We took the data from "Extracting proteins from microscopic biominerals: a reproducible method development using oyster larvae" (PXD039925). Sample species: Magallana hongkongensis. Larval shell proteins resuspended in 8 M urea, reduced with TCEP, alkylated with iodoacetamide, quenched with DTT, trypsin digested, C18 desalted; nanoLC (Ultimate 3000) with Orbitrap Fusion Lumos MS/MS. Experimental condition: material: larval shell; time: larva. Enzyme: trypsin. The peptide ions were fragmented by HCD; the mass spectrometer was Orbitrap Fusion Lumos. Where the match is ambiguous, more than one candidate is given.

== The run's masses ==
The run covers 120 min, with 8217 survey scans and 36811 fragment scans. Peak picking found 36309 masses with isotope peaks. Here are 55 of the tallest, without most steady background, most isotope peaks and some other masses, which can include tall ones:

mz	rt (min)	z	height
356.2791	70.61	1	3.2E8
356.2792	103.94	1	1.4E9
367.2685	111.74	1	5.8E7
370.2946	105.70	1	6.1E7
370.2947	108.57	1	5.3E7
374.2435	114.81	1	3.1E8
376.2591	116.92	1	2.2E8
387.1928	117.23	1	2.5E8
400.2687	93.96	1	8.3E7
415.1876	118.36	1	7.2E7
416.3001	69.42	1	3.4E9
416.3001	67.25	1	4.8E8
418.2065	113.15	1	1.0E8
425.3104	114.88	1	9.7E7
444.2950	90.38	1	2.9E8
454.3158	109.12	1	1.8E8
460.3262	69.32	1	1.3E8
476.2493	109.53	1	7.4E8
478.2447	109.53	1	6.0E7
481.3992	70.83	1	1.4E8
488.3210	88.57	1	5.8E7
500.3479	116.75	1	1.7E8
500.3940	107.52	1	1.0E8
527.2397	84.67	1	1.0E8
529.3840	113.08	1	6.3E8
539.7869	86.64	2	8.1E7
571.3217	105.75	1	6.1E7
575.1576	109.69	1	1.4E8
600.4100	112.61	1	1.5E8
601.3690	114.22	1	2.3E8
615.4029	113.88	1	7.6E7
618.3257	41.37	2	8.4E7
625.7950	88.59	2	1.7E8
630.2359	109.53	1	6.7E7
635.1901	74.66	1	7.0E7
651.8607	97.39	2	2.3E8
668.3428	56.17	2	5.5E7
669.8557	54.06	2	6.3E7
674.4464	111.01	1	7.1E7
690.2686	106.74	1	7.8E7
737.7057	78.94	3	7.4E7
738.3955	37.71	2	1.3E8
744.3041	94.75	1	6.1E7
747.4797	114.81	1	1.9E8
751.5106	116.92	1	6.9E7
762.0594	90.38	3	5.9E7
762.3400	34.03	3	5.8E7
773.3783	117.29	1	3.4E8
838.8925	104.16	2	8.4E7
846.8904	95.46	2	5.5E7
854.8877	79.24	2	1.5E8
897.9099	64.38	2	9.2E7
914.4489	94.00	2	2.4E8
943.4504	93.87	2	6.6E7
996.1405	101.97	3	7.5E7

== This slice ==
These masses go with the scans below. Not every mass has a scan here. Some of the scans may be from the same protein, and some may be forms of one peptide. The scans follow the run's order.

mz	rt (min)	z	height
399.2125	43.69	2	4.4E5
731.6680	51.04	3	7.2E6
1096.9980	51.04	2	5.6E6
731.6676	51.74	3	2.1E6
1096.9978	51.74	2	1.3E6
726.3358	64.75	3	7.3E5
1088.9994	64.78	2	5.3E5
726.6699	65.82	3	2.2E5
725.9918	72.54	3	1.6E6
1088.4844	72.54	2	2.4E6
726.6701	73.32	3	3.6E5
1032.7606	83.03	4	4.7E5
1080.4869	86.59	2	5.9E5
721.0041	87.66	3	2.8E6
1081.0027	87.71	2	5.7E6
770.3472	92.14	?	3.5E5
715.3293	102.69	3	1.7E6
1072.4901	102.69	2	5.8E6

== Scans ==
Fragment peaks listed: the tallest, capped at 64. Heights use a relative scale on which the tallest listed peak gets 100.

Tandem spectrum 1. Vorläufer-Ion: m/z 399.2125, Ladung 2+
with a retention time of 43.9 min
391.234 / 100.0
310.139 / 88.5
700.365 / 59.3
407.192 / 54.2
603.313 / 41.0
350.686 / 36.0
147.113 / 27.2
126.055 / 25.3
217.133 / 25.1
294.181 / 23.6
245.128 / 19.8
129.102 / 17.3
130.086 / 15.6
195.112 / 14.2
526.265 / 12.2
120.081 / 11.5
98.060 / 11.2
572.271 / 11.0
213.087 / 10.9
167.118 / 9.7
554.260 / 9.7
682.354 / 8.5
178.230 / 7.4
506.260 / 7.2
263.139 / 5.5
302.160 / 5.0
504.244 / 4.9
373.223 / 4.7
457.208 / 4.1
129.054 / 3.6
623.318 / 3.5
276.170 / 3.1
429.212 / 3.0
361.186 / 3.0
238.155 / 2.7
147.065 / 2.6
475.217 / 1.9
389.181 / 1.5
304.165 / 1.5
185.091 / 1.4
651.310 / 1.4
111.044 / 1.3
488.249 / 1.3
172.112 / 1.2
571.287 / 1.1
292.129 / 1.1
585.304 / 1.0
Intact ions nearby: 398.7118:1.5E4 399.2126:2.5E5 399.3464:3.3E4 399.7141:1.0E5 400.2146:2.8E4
Peak assignments: 147.113 y1 +K, 294.181 y2 +F, 391.234 y3 +P, 506.260 y4 +D, 603.313 y5 +P, 302.160 y5 2+, 700.365 y6 +P, 350.686 y6 2+, 195.112 b2 +PP, 407.192 b4 +PD, 504.244 b5 +P, 651.310 b6 +F, 129.102 y1-H2O, 130.086 y1-NH3, 276.170 y2-H2O, 373.223 y3-H2O, 488.249 y4-H2O, 585.304 y5-H2O, 682.354 y6-H2O, 389.181 b4-H2O, 167.118 a2, 623.318 a6, 185.091 int PD-CO, 213.087 int PD, 217.133 int PF-CO, 245.128 int PF, 310.139 int PPD, 457.208 int PDPF, 554.260 int PPDPF, 120.081 immonium F
Top candidate: PPPDPFK
Confidence: 0.99
Source protein: Uncharacterized protein (A0A8W8NVJ3, Magallana gigas)

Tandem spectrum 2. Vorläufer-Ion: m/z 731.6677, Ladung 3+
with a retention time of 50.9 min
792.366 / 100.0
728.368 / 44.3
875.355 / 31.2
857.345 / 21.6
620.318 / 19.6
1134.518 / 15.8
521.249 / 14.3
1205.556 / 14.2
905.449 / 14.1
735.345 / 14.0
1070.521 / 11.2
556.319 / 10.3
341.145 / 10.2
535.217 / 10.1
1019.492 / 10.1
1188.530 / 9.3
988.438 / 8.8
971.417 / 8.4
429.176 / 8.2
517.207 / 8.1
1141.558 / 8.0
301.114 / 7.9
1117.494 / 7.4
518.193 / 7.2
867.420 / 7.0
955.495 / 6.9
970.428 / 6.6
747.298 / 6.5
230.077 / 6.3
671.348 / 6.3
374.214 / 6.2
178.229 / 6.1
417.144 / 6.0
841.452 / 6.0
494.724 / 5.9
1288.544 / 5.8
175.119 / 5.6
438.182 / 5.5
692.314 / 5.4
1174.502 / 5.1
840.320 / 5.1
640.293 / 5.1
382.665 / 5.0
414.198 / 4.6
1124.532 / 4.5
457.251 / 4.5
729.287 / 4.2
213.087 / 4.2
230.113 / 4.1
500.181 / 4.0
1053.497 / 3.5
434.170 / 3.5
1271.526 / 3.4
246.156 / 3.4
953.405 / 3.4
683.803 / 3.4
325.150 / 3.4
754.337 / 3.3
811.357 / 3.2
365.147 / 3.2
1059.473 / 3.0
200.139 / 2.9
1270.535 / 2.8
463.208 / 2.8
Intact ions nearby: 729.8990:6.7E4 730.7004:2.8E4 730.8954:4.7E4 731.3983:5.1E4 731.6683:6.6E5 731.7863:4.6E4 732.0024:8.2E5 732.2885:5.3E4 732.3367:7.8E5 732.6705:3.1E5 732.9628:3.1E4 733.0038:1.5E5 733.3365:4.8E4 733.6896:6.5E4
Peak assignments: 175.119 y1 +R, 246.156 y2 +A, 374.214 y3 +Q, 521.249 y4 +M(+15.99), 620.318 y5 +V, 735.345 y6 +D, 792.366 y7 +G, 905.449 y8 +L, 1019.492 y9 +N, 1134.518 y10 +D, 1205.556 y11 +A, 230.113 b2 +QT, 434.170 b4 +GM(+15.99), 535.217 b5 +T, 747.298 b7 +PD, 875.355 b8 +Q, 988.438 b9 +I, 1059.473 b10 +A, 1174.502 b11 +D, 1288.544 b12 +N, 457.251 y4-CH4SO, 556.319 y5-CH4SO, 671.348 y6-CH4SO, 728.368 y7-CH4SO, 841.452 y8-CH4SO, 955.495 y9-CH4SO, 1070.521 y10-CH4SO, 1117.494 y10-NH3, 1141.558 y11-CH4SO, 1188.530 y11-NH3, 213.087 b2-NH3, 417.144 b4-NH3, 517.207 b5-H2O, 518.193 b5-NH3, 729.287 b7-H2O, 811.357 b8-CH4SO, 857.345 b8-H2O, 970.428 b9-H2O, 971.417 b9-NH3, 1270.535 b12-H2O, 1271.526 b12-NH3, 230.077 int DN, 301.114 int ADN, 341.145 int PDQ, 414.198 int IADN, 640.293 int PDQIAD
Top candidate: QTGM(+15.99)TPDQIADNLGDVM(+15.99)QAR
Confidence: 0.99
Source protein: Uncharacterized protein (A0A8W8NVJ3, Magallana gigas)

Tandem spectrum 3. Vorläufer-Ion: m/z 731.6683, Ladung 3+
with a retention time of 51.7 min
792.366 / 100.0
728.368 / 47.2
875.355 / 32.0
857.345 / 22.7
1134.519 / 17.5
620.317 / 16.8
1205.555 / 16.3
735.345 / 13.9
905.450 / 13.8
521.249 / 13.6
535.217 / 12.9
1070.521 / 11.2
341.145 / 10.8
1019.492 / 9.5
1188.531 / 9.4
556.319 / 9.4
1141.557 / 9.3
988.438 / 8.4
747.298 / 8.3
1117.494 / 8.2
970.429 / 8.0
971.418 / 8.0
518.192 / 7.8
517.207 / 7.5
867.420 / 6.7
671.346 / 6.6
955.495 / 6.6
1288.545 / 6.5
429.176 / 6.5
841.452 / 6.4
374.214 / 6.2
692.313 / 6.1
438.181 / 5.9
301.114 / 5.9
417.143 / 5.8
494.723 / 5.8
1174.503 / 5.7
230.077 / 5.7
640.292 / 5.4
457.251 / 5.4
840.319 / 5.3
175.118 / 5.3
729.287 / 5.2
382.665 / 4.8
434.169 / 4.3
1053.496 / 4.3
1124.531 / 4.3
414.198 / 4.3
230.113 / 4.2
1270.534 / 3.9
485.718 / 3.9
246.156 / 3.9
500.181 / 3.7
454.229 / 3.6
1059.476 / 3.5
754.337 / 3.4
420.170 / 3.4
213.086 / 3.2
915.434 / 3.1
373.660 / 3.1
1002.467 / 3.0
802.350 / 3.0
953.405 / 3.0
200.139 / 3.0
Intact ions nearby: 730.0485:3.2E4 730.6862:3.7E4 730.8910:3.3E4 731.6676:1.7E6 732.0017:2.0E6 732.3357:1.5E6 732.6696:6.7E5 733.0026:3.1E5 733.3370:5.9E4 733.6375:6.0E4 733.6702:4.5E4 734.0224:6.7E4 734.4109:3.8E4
Same precursor as scan 2. Shared peaks include scan 2's y4, y5, y6, y7, y8, y9, y10 and y11.
Peak assignments: 175.118 y1 +R, 246.156 y2 +A, 374.214 y3 +Q, 521.249 y4 +M(+15.99), 620.317 y5 +V, 735.345 y6 +D, 792.366 y7 +G, 905.450 y8 +L, 1019.492 y9 +N, 1134.519 y10 +D, 1205.555 y11 +A, 230.113 b2 +QT, 434.169 b4 +GM(+15.99), 535.217 b5 +T, 747.298 b7 +PD, 875.355 b8 +Q, 988.438 b9 +I, 1059.476 b10 +A, 1174.503 b11 +D, 1288.545 b12 +N, 457.251 y4-CH4SO, 556.319 y5-CH4SO, 671.346 y6-CH4SO, 728.368 y7-CH4SO, 841.452 y8-CH4SO, 955.495 y9-CH4SO, 1002.467 y9-NH3, 1070.521 y10-CH4SO, 1117.494 y10-NH3, 1141.557 y11-CH4SO, 1188.531 y11-NH3, 213.086 b2-NH3, 417.143 b4-NH3, 517.207 b5-H2O, 518.192 b5-NH3, 729.287 b7-H2O, 857.345 b8-H2O, 970.429 b9-H2O, 971.418 b9-NH3, 1270.534 b12-H2O, 230.077 int DN, 301.114 int ADN, 341.145 int PDQ, 414.198 int IADN, 454.229 int PDQI, 640.292 int PDQIAD
Top candidate: QTGM(+15.99)TPDQIADNLGDVM(+15.99)QAR
Confidence: 0.99
Source protein: Uncharacterized protein (A0A8W8NVJ3, Magallana gigas)

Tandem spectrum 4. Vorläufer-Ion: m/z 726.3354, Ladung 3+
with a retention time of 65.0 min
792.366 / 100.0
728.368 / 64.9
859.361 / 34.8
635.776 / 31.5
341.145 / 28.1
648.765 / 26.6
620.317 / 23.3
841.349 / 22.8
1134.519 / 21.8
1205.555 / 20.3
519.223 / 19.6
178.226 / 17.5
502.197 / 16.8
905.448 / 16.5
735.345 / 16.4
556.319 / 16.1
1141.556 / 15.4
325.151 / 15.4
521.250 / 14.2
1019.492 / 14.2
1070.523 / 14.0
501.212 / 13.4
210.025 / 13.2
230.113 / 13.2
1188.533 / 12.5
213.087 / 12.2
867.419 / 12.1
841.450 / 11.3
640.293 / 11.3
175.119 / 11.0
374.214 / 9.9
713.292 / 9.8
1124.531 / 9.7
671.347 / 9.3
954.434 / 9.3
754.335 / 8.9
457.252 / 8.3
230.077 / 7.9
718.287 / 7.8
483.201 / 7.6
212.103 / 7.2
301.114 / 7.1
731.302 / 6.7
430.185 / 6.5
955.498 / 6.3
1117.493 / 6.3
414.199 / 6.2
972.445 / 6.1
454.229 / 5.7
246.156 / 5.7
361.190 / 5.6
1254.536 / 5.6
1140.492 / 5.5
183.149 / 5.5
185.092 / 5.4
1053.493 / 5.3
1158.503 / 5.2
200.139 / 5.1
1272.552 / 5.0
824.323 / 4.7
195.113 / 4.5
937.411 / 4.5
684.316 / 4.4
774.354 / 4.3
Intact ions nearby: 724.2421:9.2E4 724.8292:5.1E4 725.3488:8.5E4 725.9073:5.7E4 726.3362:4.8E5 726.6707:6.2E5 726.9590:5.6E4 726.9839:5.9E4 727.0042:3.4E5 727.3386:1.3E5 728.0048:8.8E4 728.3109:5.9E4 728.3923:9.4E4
Against scan 2, this peptide measures about 16.00 Da lighter. Recurring here: that scan's y4, y5, y6, y7, y8, y9, y10 and y11. Moved by the same mass: that scan's b5 to 519.223, b7 to 731.302, b8 to 859.361, b9 to 972.445, b11 to 1158.503.
Peak assignments: 175.119 y1 +R, 246.156 y2 +A, 374.214 y3 +Q, 521.250 y4 +M(+15.99), 620.317 y5 +V, 735.345 y6 +D, 792.366 y7 +G, 905.448 y8 +L, 1019.492 y9 +N, 1134.519 y10 +D, 1205.555 y11 +A, 230.113 b2 +QT, 519.223 b5 +GMT, 731.302 b7 +PD, 859.361 b8 +Q, 972.445 b9 +I, 1158.503 b11 +AD, 1272.552 b12 +N, 457.252 y4-CH4SO, 556.319 y5-CH4SO, 671.347 y6-CH4SO, 728.368 y7-CH4SO, 774.354 y7-H2O, 841.450 y8-CH4SO, 955.498 y9-CH4SO, 1070.523 y10-CH4SO, 1117.493 y10-NH3, 1141.556 y11-CH4SO, 1188.533 y11-NH3, 212.103 b2-H2O, 213.087 b2-NH3, 501.212 b5-H2O, 502.197 b5-NH3, 713.292 b7-H2O, 841.349 b8-H2O, 954.434 b9-H2O, 1140.492 b11-H2O, 1254.536 b12-H2O, 230.077 int DN, 301.114 int ADN, 341.145 int PDQ, 414.199 int IADN, 454.229 int PDQI, 640.293 int PDQIAD
Top candidate: QTGMTPDQIADNLGDVM(+15.99)QAR
Confidence: 0.99
Source protein: Uncharacterized protein (A0A8W8NVJ3, Magallana gigas)

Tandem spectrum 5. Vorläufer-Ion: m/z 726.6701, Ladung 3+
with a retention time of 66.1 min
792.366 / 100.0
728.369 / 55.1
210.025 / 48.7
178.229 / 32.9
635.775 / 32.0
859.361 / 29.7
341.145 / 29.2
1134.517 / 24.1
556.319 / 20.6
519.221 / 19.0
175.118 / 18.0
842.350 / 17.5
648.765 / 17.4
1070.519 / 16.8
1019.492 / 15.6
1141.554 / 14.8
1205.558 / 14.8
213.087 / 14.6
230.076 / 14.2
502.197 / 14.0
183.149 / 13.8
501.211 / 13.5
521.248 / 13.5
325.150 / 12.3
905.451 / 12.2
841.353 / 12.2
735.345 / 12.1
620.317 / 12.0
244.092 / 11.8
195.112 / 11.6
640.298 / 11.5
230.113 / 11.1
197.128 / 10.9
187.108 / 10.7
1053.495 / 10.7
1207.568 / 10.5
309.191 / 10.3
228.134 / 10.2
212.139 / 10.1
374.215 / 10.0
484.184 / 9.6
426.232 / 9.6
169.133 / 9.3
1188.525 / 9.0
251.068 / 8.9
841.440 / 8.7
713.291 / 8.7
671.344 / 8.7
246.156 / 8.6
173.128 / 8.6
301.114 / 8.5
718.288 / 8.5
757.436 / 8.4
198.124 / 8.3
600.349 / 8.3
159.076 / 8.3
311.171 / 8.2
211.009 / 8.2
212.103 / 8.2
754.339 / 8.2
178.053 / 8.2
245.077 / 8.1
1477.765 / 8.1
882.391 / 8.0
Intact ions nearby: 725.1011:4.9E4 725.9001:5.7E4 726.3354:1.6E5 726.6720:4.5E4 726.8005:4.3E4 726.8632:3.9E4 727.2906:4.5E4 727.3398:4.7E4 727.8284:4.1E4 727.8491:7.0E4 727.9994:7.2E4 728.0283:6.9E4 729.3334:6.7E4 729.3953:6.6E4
Peak assignments: 175.118 y1 +R, 246.156 y2 +A, 374.215 y3 +Q, 521.248 y4 +M(+15.99), 620.317 y5 +V, 735.345 y6 +D, 792.366 y7 +G, 905.451 y8 +L, 1019.492 y9 +N, 1134.517 y10 +D, 1205.558 y11 +A, 230.113 b2 +QT, 519.221 b5 +GMT, 859.361 b8 +PDQ, 556.319 y5-CH4SO, 671.344 y6-CH4SO, 728.369 y7-CH4SO, 1070.519 y10-CH4SO, 1141.554 y11-CH4SO, 1188.525 y11-NH3, 212.103 b2-H2O, 213.087 b2-NH3, 501.211 b5-H2O, 502.197 b5-NH3, 713.291 b7-H2O, 841.353 b8-H2O, 159.076 int TG, 228.134 int NL, 230.076 int DN, 244.092 int DQ, 301.114 int ADN, 341.145 int PDQ, 842.350 b8-H2O isotope
Top candidate: QTGMTPDQIADNLGDVM(+15.99)QAR selected as M+1
Confidence: 0.99
Source protein: Uncharacterized protein (A0A8W8NVJ3, Magallana gigas)

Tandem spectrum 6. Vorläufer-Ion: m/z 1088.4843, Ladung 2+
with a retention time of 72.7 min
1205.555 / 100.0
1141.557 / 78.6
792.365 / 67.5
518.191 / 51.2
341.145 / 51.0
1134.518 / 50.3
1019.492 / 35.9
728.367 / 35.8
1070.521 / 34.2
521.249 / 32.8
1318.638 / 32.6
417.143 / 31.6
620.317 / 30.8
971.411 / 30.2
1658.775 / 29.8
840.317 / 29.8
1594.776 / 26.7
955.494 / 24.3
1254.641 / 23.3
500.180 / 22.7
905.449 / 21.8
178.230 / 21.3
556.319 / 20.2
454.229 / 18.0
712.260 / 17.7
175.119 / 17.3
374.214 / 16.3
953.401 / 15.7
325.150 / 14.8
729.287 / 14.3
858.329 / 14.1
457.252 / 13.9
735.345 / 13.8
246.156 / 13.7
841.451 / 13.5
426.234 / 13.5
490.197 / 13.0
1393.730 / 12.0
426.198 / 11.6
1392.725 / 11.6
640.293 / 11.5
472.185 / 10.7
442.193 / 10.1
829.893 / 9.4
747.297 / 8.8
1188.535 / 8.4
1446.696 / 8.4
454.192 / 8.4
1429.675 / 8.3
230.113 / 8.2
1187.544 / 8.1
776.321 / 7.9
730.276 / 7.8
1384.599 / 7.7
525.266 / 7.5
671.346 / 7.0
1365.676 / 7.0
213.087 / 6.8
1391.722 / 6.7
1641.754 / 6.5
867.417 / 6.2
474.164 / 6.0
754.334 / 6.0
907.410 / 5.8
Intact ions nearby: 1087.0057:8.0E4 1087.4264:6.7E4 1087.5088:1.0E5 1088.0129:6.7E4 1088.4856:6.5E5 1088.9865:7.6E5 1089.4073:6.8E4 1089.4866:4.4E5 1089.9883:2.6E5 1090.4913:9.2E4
Against scan 4, the neutral mass is about 1.03 Da lighter. Recurring here: that scan's y4, y5, y6, y7, y8, y9, y10 and y11. Shifted by that mass: that scan's b5 to 518.191, b7 to 730.276, b8 to 858.329, b9 to 971.411.
Peak assignments: 175.119 y1 +R, 246.156 y2 +A, 374.214 y3 +Q, 521.249 y4 +M(+15.99), 620.317 y5 +V, 735.345 y6 +D, 792.365 y7 +G, 905.449 y8 +L, 1019.492 y9 +N, 1134.518 y10 +D, 1205.555 y11 +A, 1318.638 y12 +I, 1446.696 y13 +Q, 1658.775 y15 +PD, 829.893 y15 2+, 213.087 b2 +(-17.03)-QT, 417.143 b4 +GM(+15.99), 518.191 b5 +T, 730.276 b7 +PD, 858.329 b8 +Q, 971.411 b9 +I, 1384.599 b13, 457.252 y4-CH4SO, 556.319 y5-CH4SO, 671.346 y6-CH4SO, 728.367 y7-CH4SO, 841.451 y8-CH4SO, 955.494 y9-CH4SO, 1070.521 y10-CH4SO, 1141.557 y11-CH4SO, 1187.544 y11-H2O, 1188.535 y11-NH3, 1254.641 y12-CH4SO, 1429.675 y13-NH3, 1594.776 y15-CH4SO, 1641.754 y15-NH3, 454.192 b5-CH4SO, 500.180 b5-H2O, 712.260 b7-H2O, 840.317 b8-H2O, 907.410 b9-CH4SO, 953.401 b9-H2O, 490.197 a5, 341.145 int PDQ, 442.193 int TPDQ, 454.229 int PDQI, 525.266 int PDQIA, 640.293 int PDQIAD
Top candidate: (-17.03)-QTGM(+15.99)TPDQIADNLGDVM(+15.99)QAR
Confidence: 0.99
Source protein: Uncharacterized protein (A0A8W8NVJ3, Magallana gigas)

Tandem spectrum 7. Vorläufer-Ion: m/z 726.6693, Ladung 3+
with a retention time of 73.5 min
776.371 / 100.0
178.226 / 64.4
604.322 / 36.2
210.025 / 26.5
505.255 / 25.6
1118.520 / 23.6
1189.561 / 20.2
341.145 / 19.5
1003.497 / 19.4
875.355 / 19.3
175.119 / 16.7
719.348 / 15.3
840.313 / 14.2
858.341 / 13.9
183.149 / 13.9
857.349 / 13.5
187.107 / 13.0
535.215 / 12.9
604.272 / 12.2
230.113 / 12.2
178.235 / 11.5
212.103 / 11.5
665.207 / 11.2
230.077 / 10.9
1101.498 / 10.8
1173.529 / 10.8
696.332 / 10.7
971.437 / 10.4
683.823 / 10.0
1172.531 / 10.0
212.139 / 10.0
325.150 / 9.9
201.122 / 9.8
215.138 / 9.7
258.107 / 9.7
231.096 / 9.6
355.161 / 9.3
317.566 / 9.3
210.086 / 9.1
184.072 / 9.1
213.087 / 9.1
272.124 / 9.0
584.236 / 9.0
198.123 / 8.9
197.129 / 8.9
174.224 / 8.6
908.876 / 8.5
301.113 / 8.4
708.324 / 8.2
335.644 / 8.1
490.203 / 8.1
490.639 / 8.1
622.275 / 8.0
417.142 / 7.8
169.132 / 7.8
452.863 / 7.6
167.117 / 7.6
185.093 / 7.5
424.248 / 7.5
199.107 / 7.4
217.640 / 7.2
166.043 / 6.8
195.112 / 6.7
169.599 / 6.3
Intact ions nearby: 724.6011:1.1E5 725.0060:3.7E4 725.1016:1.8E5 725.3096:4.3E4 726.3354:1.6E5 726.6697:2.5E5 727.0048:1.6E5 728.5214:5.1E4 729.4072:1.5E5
Peak assignments: 175.119 y1 +R, 505.255 y4 +MQA, 604.322 y5 +V, 719.348 y6 +D, 776.371 y7 +G, 1003.497 y9 +NL, 1118.520 y10 +D, 1189.561 y11 +A, 230.113 b2 +QT, 535.215 b5 +GM(+15.99)T, 875.355 b8 +PDQ, 1101.498 y10-NH3, 1172.531 y11-NH3, 212.103 b2-H2O, 213.087 b2-NH3, 417.142 b4-NH3, 857.349 b8-H2O, 199.107 int TP, 230.077 int DN, 272.124 int GDV, 301.113 int ADN, 341.145 int PDQ, 1173.529 y11-NH3 isotope
Top candidate: QTGM(+15.99)TPDQIADNLGDVMQAR selected as M+1
Confidence: 0.99
Source protein: Uncharacterized protein (A0A8W8NVJ3, Magallana gigas)

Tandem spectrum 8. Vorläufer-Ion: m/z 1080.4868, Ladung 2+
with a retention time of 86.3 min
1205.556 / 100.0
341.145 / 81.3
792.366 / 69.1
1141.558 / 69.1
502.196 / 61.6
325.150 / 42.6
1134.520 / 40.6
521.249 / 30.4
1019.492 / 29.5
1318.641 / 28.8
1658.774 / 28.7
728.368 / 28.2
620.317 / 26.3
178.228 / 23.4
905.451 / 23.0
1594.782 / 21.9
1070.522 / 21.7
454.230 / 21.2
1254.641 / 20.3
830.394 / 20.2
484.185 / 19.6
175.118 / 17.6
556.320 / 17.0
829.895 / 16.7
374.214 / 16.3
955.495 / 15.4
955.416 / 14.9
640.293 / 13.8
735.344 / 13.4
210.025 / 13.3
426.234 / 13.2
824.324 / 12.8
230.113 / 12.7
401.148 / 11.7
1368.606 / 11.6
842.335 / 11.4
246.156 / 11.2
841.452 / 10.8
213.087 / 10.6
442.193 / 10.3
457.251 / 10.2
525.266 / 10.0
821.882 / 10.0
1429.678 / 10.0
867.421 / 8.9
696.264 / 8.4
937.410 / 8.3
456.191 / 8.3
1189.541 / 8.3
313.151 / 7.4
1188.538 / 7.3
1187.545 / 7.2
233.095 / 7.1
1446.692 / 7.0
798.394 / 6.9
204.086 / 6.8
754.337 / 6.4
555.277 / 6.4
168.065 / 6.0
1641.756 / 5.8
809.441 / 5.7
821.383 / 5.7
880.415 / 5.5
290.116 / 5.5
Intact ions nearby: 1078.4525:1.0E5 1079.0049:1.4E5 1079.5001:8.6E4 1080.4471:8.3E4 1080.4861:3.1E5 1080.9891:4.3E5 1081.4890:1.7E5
Relative to scan 6, the neutral mass is about 16.00 Da lighter. Recurring here: that scan's y8, y9, y10, y11, y12, y13, y15 and y15 2+. Moved by the same mass: scan 6's b4 to 401.148, b5 to 502.196, b8 to 842.335, b9 to 955.416, b13 to 1368.606.
Peak assignments: 175.118 y1 +R, 246.156 y2 +A, 374.214 y3 +Q, 521.249 y4 +M(+15.99), 620.317 y5 +V, 735.344 y6 +D, 792.366 y7 +G, 905.451 y8 +L, 1019.492 y9 +N, 1134.520 y10 +D, 1205.556 y11 +A, 1318.641 y12 +I, 1446.692 y13 +Q, 1658.774 y15 +PD, 829.895 y15 2+, 880.415 y16 2+ +T, 213.087 b2 +(-17.03)-QT, 401.148 b4 +GM, 502.196 b5 +T, 842.335 b8 +PDQ, 955.416 b9 +I, 1368.606 b13, 457.251 y4-CH4SO, 556.320 y5-CH4SO, 728.368 y7-CH4SO, 841.452 y8-CH4SO, 955.495 y9-CH4SO, 1070.522 y10-CH4SO, 1141.558 y11-CH4SO, 1187.545 y11-H2O, 1188.538 y11-NH3, 1254.641 y12-CH4SO, 1429.678 y13-NH3, 1594.782 y15-CH4SO, 1641.756 y15-NH3, 821.383 y15-NH3 2+, 484.185 b5-H2O, 696.264 b7-H2O, 824.324 b8-H2O, 937.410 b9-H2O, 233.095 int MT, 290.116 int TGM, 341.145 int PDQ, 442.193 int TPDQ, 454.230 int PDQI, 525.266 int PDQIA, 640.293 int PDQIAD, 821.882 y15-NH3 2+ isotope, 830.394 y15 2+ isotope, 1189.541 y11-NH3 isotope
Top candidate: (-17.03)-QTGMTPDQIADNLGDVM(+15.99)QAR
Confidence: 0.99
Source protein: Uncharacterized protein (A0A8W8NVJ3, Magallana gigas)

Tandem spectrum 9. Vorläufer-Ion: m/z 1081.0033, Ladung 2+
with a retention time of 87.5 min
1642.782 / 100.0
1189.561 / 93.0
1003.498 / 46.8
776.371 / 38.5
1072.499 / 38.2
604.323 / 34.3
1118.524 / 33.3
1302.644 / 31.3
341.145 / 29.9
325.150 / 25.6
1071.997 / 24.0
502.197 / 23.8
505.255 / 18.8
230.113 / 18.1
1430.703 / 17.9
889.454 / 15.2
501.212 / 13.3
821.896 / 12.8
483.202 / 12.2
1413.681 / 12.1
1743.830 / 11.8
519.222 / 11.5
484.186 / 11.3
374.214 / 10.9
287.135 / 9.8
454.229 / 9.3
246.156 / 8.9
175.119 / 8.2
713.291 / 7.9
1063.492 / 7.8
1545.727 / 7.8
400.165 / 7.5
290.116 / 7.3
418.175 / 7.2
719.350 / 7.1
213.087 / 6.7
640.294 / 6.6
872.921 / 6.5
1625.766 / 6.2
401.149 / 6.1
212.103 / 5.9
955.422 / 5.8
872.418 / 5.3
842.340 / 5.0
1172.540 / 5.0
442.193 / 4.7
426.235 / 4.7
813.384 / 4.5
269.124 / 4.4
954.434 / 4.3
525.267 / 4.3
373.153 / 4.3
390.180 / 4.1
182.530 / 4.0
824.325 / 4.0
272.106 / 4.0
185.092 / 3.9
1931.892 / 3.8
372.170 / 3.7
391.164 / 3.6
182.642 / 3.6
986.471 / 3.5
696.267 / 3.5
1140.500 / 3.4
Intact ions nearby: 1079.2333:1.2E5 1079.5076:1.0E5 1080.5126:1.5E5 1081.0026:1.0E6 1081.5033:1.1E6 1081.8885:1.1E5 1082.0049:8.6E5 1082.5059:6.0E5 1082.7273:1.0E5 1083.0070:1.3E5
Against scan 4, the neutral mass is about 15.99 Da lighter. The peaks in common include scan 4's b2, b5, y1, y2 and y3. Moved by the same mass: scan 4's y4 to 505.255, y5 to 604.323, y6 to 719.350, y7 to 776.371, y8 to 889.454.
Peak assignments: 175.119 y1 +R, 246.156 y2 +A, 374.214 y3 +Q, 505.255 y4 +M, 604.323 y5 +V, 719.350 y6 +D, 776.371 y7 +G, 889.454 y8 +L, 1003.498 y9 +N, 1118.524 y10 +D, 1189.561 y11 +A, 1302.644 y12 +I, 1430.703 y13 +Q, 1545.727 y14 +D, 1642.782 y15 +P, 821.896 y15 2+, 1743.830 y16 +T, 872.418 y16 2+, 1931.892 y18 +GM, 230.113 b2 +QT, 287.135 b3 +G, 418.175 b4 +M, 519.222 b5 +T, 986.471 y9-NH3, 1172.540 y11-NH3, 1413.681 y13-NH3, 1625.766 y15-NH3, 813.384 y15-NH3 2+, 212.103 b2-H2O, 213.087 b2-NH3, 269.124 b3-H2O, 400.165 b4-H2O, 401.149 b4-NH3, 501.212 b5-H2O, 502.197 b5-NH3, 713.291 b7-H2O, 842.340 b8-NH3, 954.434 b9-H2O, 955.422 b9-NH3, 1140.500 b11-H2O, 390.180 a4, 1071.997 prec-H2O 2+, 1072.499 prec-NH3 2+, 272.106 int TGM-H2O, 290.116 int TGM, 341.145 int PDQ, 391.164 int TGMT, 442.193 int TPDQ, 454.229 int PDQI, 525.267 int PDQIA, 640.294 int PDQIAD, 872.921 y16 2+ isotope
Top candidate: QTGMTPDQIADNLGDVMQAR
Confidence: 0.99
Source protein: Uncharacterized protein (A0A8W8NVJ3, Magallana gigas)

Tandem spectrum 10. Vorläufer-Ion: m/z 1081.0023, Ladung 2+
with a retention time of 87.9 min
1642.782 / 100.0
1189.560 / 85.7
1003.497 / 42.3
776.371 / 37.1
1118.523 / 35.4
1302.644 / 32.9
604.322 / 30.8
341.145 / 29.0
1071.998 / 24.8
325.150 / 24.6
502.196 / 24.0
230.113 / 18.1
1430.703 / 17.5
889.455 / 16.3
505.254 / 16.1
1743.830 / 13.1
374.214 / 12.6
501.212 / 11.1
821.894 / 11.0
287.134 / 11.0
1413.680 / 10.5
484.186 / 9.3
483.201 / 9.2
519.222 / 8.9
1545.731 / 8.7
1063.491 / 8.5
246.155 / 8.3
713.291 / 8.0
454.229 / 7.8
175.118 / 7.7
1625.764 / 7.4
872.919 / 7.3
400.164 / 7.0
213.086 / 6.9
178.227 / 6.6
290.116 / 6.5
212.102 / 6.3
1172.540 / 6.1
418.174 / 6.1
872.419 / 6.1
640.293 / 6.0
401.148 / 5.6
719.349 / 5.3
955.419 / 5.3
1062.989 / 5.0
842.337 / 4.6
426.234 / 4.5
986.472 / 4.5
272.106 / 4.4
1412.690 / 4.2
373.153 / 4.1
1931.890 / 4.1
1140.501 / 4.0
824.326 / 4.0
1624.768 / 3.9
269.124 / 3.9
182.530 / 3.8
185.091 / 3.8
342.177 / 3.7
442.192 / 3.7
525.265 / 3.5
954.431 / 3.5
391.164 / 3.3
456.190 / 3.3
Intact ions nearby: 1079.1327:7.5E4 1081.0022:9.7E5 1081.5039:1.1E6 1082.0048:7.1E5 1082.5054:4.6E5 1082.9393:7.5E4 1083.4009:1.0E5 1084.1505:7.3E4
The same precursor as scan 9 and at about the same time. The peaks in common include scan 9's y12, y13, y14, y15, y15 2+, y16, y16 2+ and y18.
Peak assignments: 175.118 y1 +R, 246.155 y2 +A, 374.214 y3 +Q, 505.254 y4 +M, 604.322 y5 +V, 719.349 y6 +D, 776.371 y7 +G, 889.455 y8 +L, 1003.497 y9 +N, 1118.523 y10 +D, 1189.560 y11 +A, 1302.644 y12 +I, 1430.703 y13 +Q, 1545.731 y14 +D, 1642.782 y15 +P, 821.894 y15 2+, 1743.830 y16 +T, 872.419 y16 2+, 1931.890 y18 +GM, 230.113 b2 +QT, 287.134 b3 +G, 418.174 b4 +M, 519.222 b5 +T, 986.472 y9-NH3, 1172.540 y11-NH3, 1412.690 y13-H2O, 1413.680 y13-NH3, 1624.768 y15-H2O, 1625.764 y15-NH3, 212.102 b2-H2O, 213.086 b2-NH3, 269.124 b3-H2O, 400.164 b4-H2O, 401.148 b4-NH3, 501.212 b5-H2O, 502.196 b5-NH3, 713.291 b7-H2O, 842.337 b8-NH3, 954.431 b9-H2O, 955.419 b9-NH3, 1140.501 b11-H2O, 1071.998 prec-H2O 2+, 272.106 int TGM-H2O, 290.116 int TGM, 341.145 int PDQ, 391.164 int TGMT, 442.192 int TPDQ, 454.229 int PDQI, 525.265 int PDQIA, 640.293 int PDQIAD, 872.919 y16 2+ isotope
Top candidate: QTGMTPDQIADNLGDVMQAR
Confidence: 0.99
Source protein: Uncharacterized protein (A0A8W8NVJ3, Magallana gigas)

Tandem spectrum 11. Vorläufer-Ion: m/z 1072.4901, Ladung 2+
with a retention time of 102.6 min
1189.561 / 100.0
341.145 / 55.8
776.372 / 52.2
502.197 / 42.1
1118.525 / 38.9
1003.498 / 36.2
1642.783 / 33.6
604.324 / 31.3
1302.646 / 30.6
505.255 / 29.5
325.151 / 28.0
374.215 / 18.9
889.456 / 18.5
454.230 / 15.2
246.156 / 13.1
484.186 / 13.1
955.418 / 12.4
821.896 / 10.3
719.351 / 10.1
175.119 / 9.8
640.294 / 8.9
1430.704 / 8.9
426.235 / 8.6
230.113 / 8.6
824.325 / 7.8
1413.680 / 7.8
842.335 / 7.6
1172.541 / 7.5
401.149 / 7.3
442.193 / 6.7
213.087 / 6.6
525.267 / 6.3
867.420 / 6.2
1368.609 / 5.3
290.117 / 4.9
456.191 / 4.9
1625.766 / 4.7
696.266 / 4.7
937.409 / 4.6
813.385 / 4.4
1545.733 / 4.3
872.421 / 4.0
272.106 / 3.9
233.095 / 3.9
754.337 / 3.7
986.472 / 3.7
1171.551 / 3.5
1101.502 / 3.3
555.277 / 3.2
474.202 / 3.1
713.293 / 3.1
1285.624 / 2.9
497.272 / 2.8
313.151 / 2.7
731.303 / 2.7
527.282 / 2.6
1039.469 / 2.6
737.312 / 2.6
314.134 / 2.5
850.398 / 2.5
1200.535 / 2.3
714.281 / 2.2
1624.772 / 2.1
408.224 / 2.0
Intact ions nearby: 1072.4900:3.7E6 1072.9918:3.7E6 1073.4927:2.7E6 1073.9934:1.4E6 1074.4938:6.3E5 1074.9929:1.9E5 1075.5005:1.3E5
Compared with scan 8, this peptide measures about 15.99 Da lighter. Shared peaks include that scan's b4, b5, b8, b9, b13, y1, y2 and y3. Moved by the same mass: that scan's y4 to 505.255, y5 to 604.324, y6 to 719.351, y7 to 776.372, y8 to 889.456.
Peak assignments: 175.119 y1 +R, 246.156 y2 +A, 374.215 y3 +Q, 505.255 y4 +M, 604.324 y5 +V, 719.351 y6 +D, 776.372 y7 +G, 889.456 y8 +L, 1003.498 y9 +N, 1118.525 y10 +D, 1189.561 y11 +A, 1302.646 y12 +I, 1430.704 y13 +Q, 1545.733 y14 +D, 1642.783 y15 +P, 821.896 y15 2+, 872.421 y16 2+ +T, 213.087 b2 +(-17.03)-QT, 401.149 b4 +GM, 502.197 b5 +T, 714.281 b7 +PD, 842.335 b8 +Q, 955.418 b9 +I, 1368.609 b13, 986.472 y9-NH3, 1101.502 y10-NH3, 1171.551 y11-H2O, 1172.541 y11-NH3, 1285.624 y12-NH3, 1413.680 y13-NH3, 1624.772 y15-H2O, 1625.766 y15-NH3, 813.385 y15-NH3 2+, 484.186 b5-H2O, 696.266 b7-H2O, 824.325 b8-H2O, 937.409 b9-H2O, 474.202 a5, 233.095 int MT, 272.106 int TGM-H2O, 290.117 int TGM, 314.134 int TPD, 341.145 int PDQ, 442.193 int TPDQ, 454.230 int PDQI, 525.267 int PDQIA, 640.294 int PDQIAD
Top candidate: (-17.03)-QTGMTPDQIADNLGDVMQAR
Confidence: 0.99
Source protein: Uncharacterized protein (A0A8W8NVJ3, Magallana gigas)

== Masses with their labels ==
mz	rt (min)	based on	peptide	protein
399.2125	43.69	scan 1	PPPDPFK	Uncharacterized protein (A0A8W8NVJ3)
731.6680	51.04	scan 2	QTGM(+15.99)TPDQIADNLGDVM(+15.99)QAR	Uncharacterized protein (A0A8W8NVJ3)
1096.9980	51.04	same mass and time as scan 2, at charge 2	QTGM(+15.99)TPDQIADNLGDVM(+15.99)QAR	Uncharacterized protein (A0A8W8NVJ3)
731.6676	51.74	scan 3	QTGM(+15.99)TPDQIADNLGDVM(+15.99)QAR	Uncharacterized protein (A0A8W8NVJ3)
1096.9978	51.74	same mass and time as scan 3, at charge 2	QTGM(+15.99)TPDQIADNLGDVM(+15.99)QAR	Uncharacterized protein (A0A8W8NVJ3)
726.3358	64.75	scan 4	QTGMTPDQIADNLGDVM(+15.99)QAR	Uncharacterized protein (A0A8W8NVJ3)
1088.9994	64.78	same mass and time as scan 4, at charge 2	QTGMTPDQIADNLGDVM(+15.99)QAR	Uncharacterized protein (A0A8W8NVJ3)
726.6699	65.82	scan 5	QTGMTPDQIADNLGDVM(+15.99)QAR selected as M+1	Uncharacterized protein (A0A8W8NVJ3)
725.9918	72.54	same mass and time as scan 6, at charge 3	(-17.03)-QTGM(+15.99)TPDQIADNLGDVM(+15.99)QAR	Uncharacterized protein (A0A8W8NVJ3)
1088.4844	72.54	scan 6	(-17.03)-QTGM(+15.99)TPDQIADNLGDVM(+15.99)QAR	Uncharacterized protein (A0A8W8NVJ3)
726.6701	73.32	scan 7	QTGM(+15.99)TPDQIADNLGDVMQAR selected as M+1	Uncharacterized protein (A0A8W8NVJ3)
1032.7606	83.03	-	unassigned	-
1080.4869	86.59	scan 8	(-17.03)-QTGMTPDQIADNLGDVM(+15.99)QAR	Uncharacterized protein (A0A8W8NVJ3)
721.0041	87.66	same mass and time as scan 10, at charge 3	QTGMTPDQIADNLGDVMQAR	Uncharacterized protein (A0A8W8NVJ3)
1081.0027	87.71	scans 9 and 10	QTGMTPDQIADNLGDVMQAR	Uncharacterized protein (A0A8W8NVJ3)
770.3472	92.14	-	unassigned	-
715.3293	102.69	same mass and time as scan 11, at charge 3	(-17.03)-QTGMTPDQIADNLGDVMQAR	Uncharacterized protein (A0A8W8NVJ3)
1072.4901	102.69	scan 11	(-17.03)-QTGMTPDQIADNLGDVMQAR	Uncharacterized protein (A0A8W8NVJ3)

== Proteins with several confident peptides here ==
- Scans 1, 2, 3, 4, 5, 6, 7, 8, 9, 10 and 11: 2 peptides of Uncharacterized protein (A0A8W8NVJ3, Magallana gigas). These scans cover residues 550-556 and 827-846 of its 876 residues.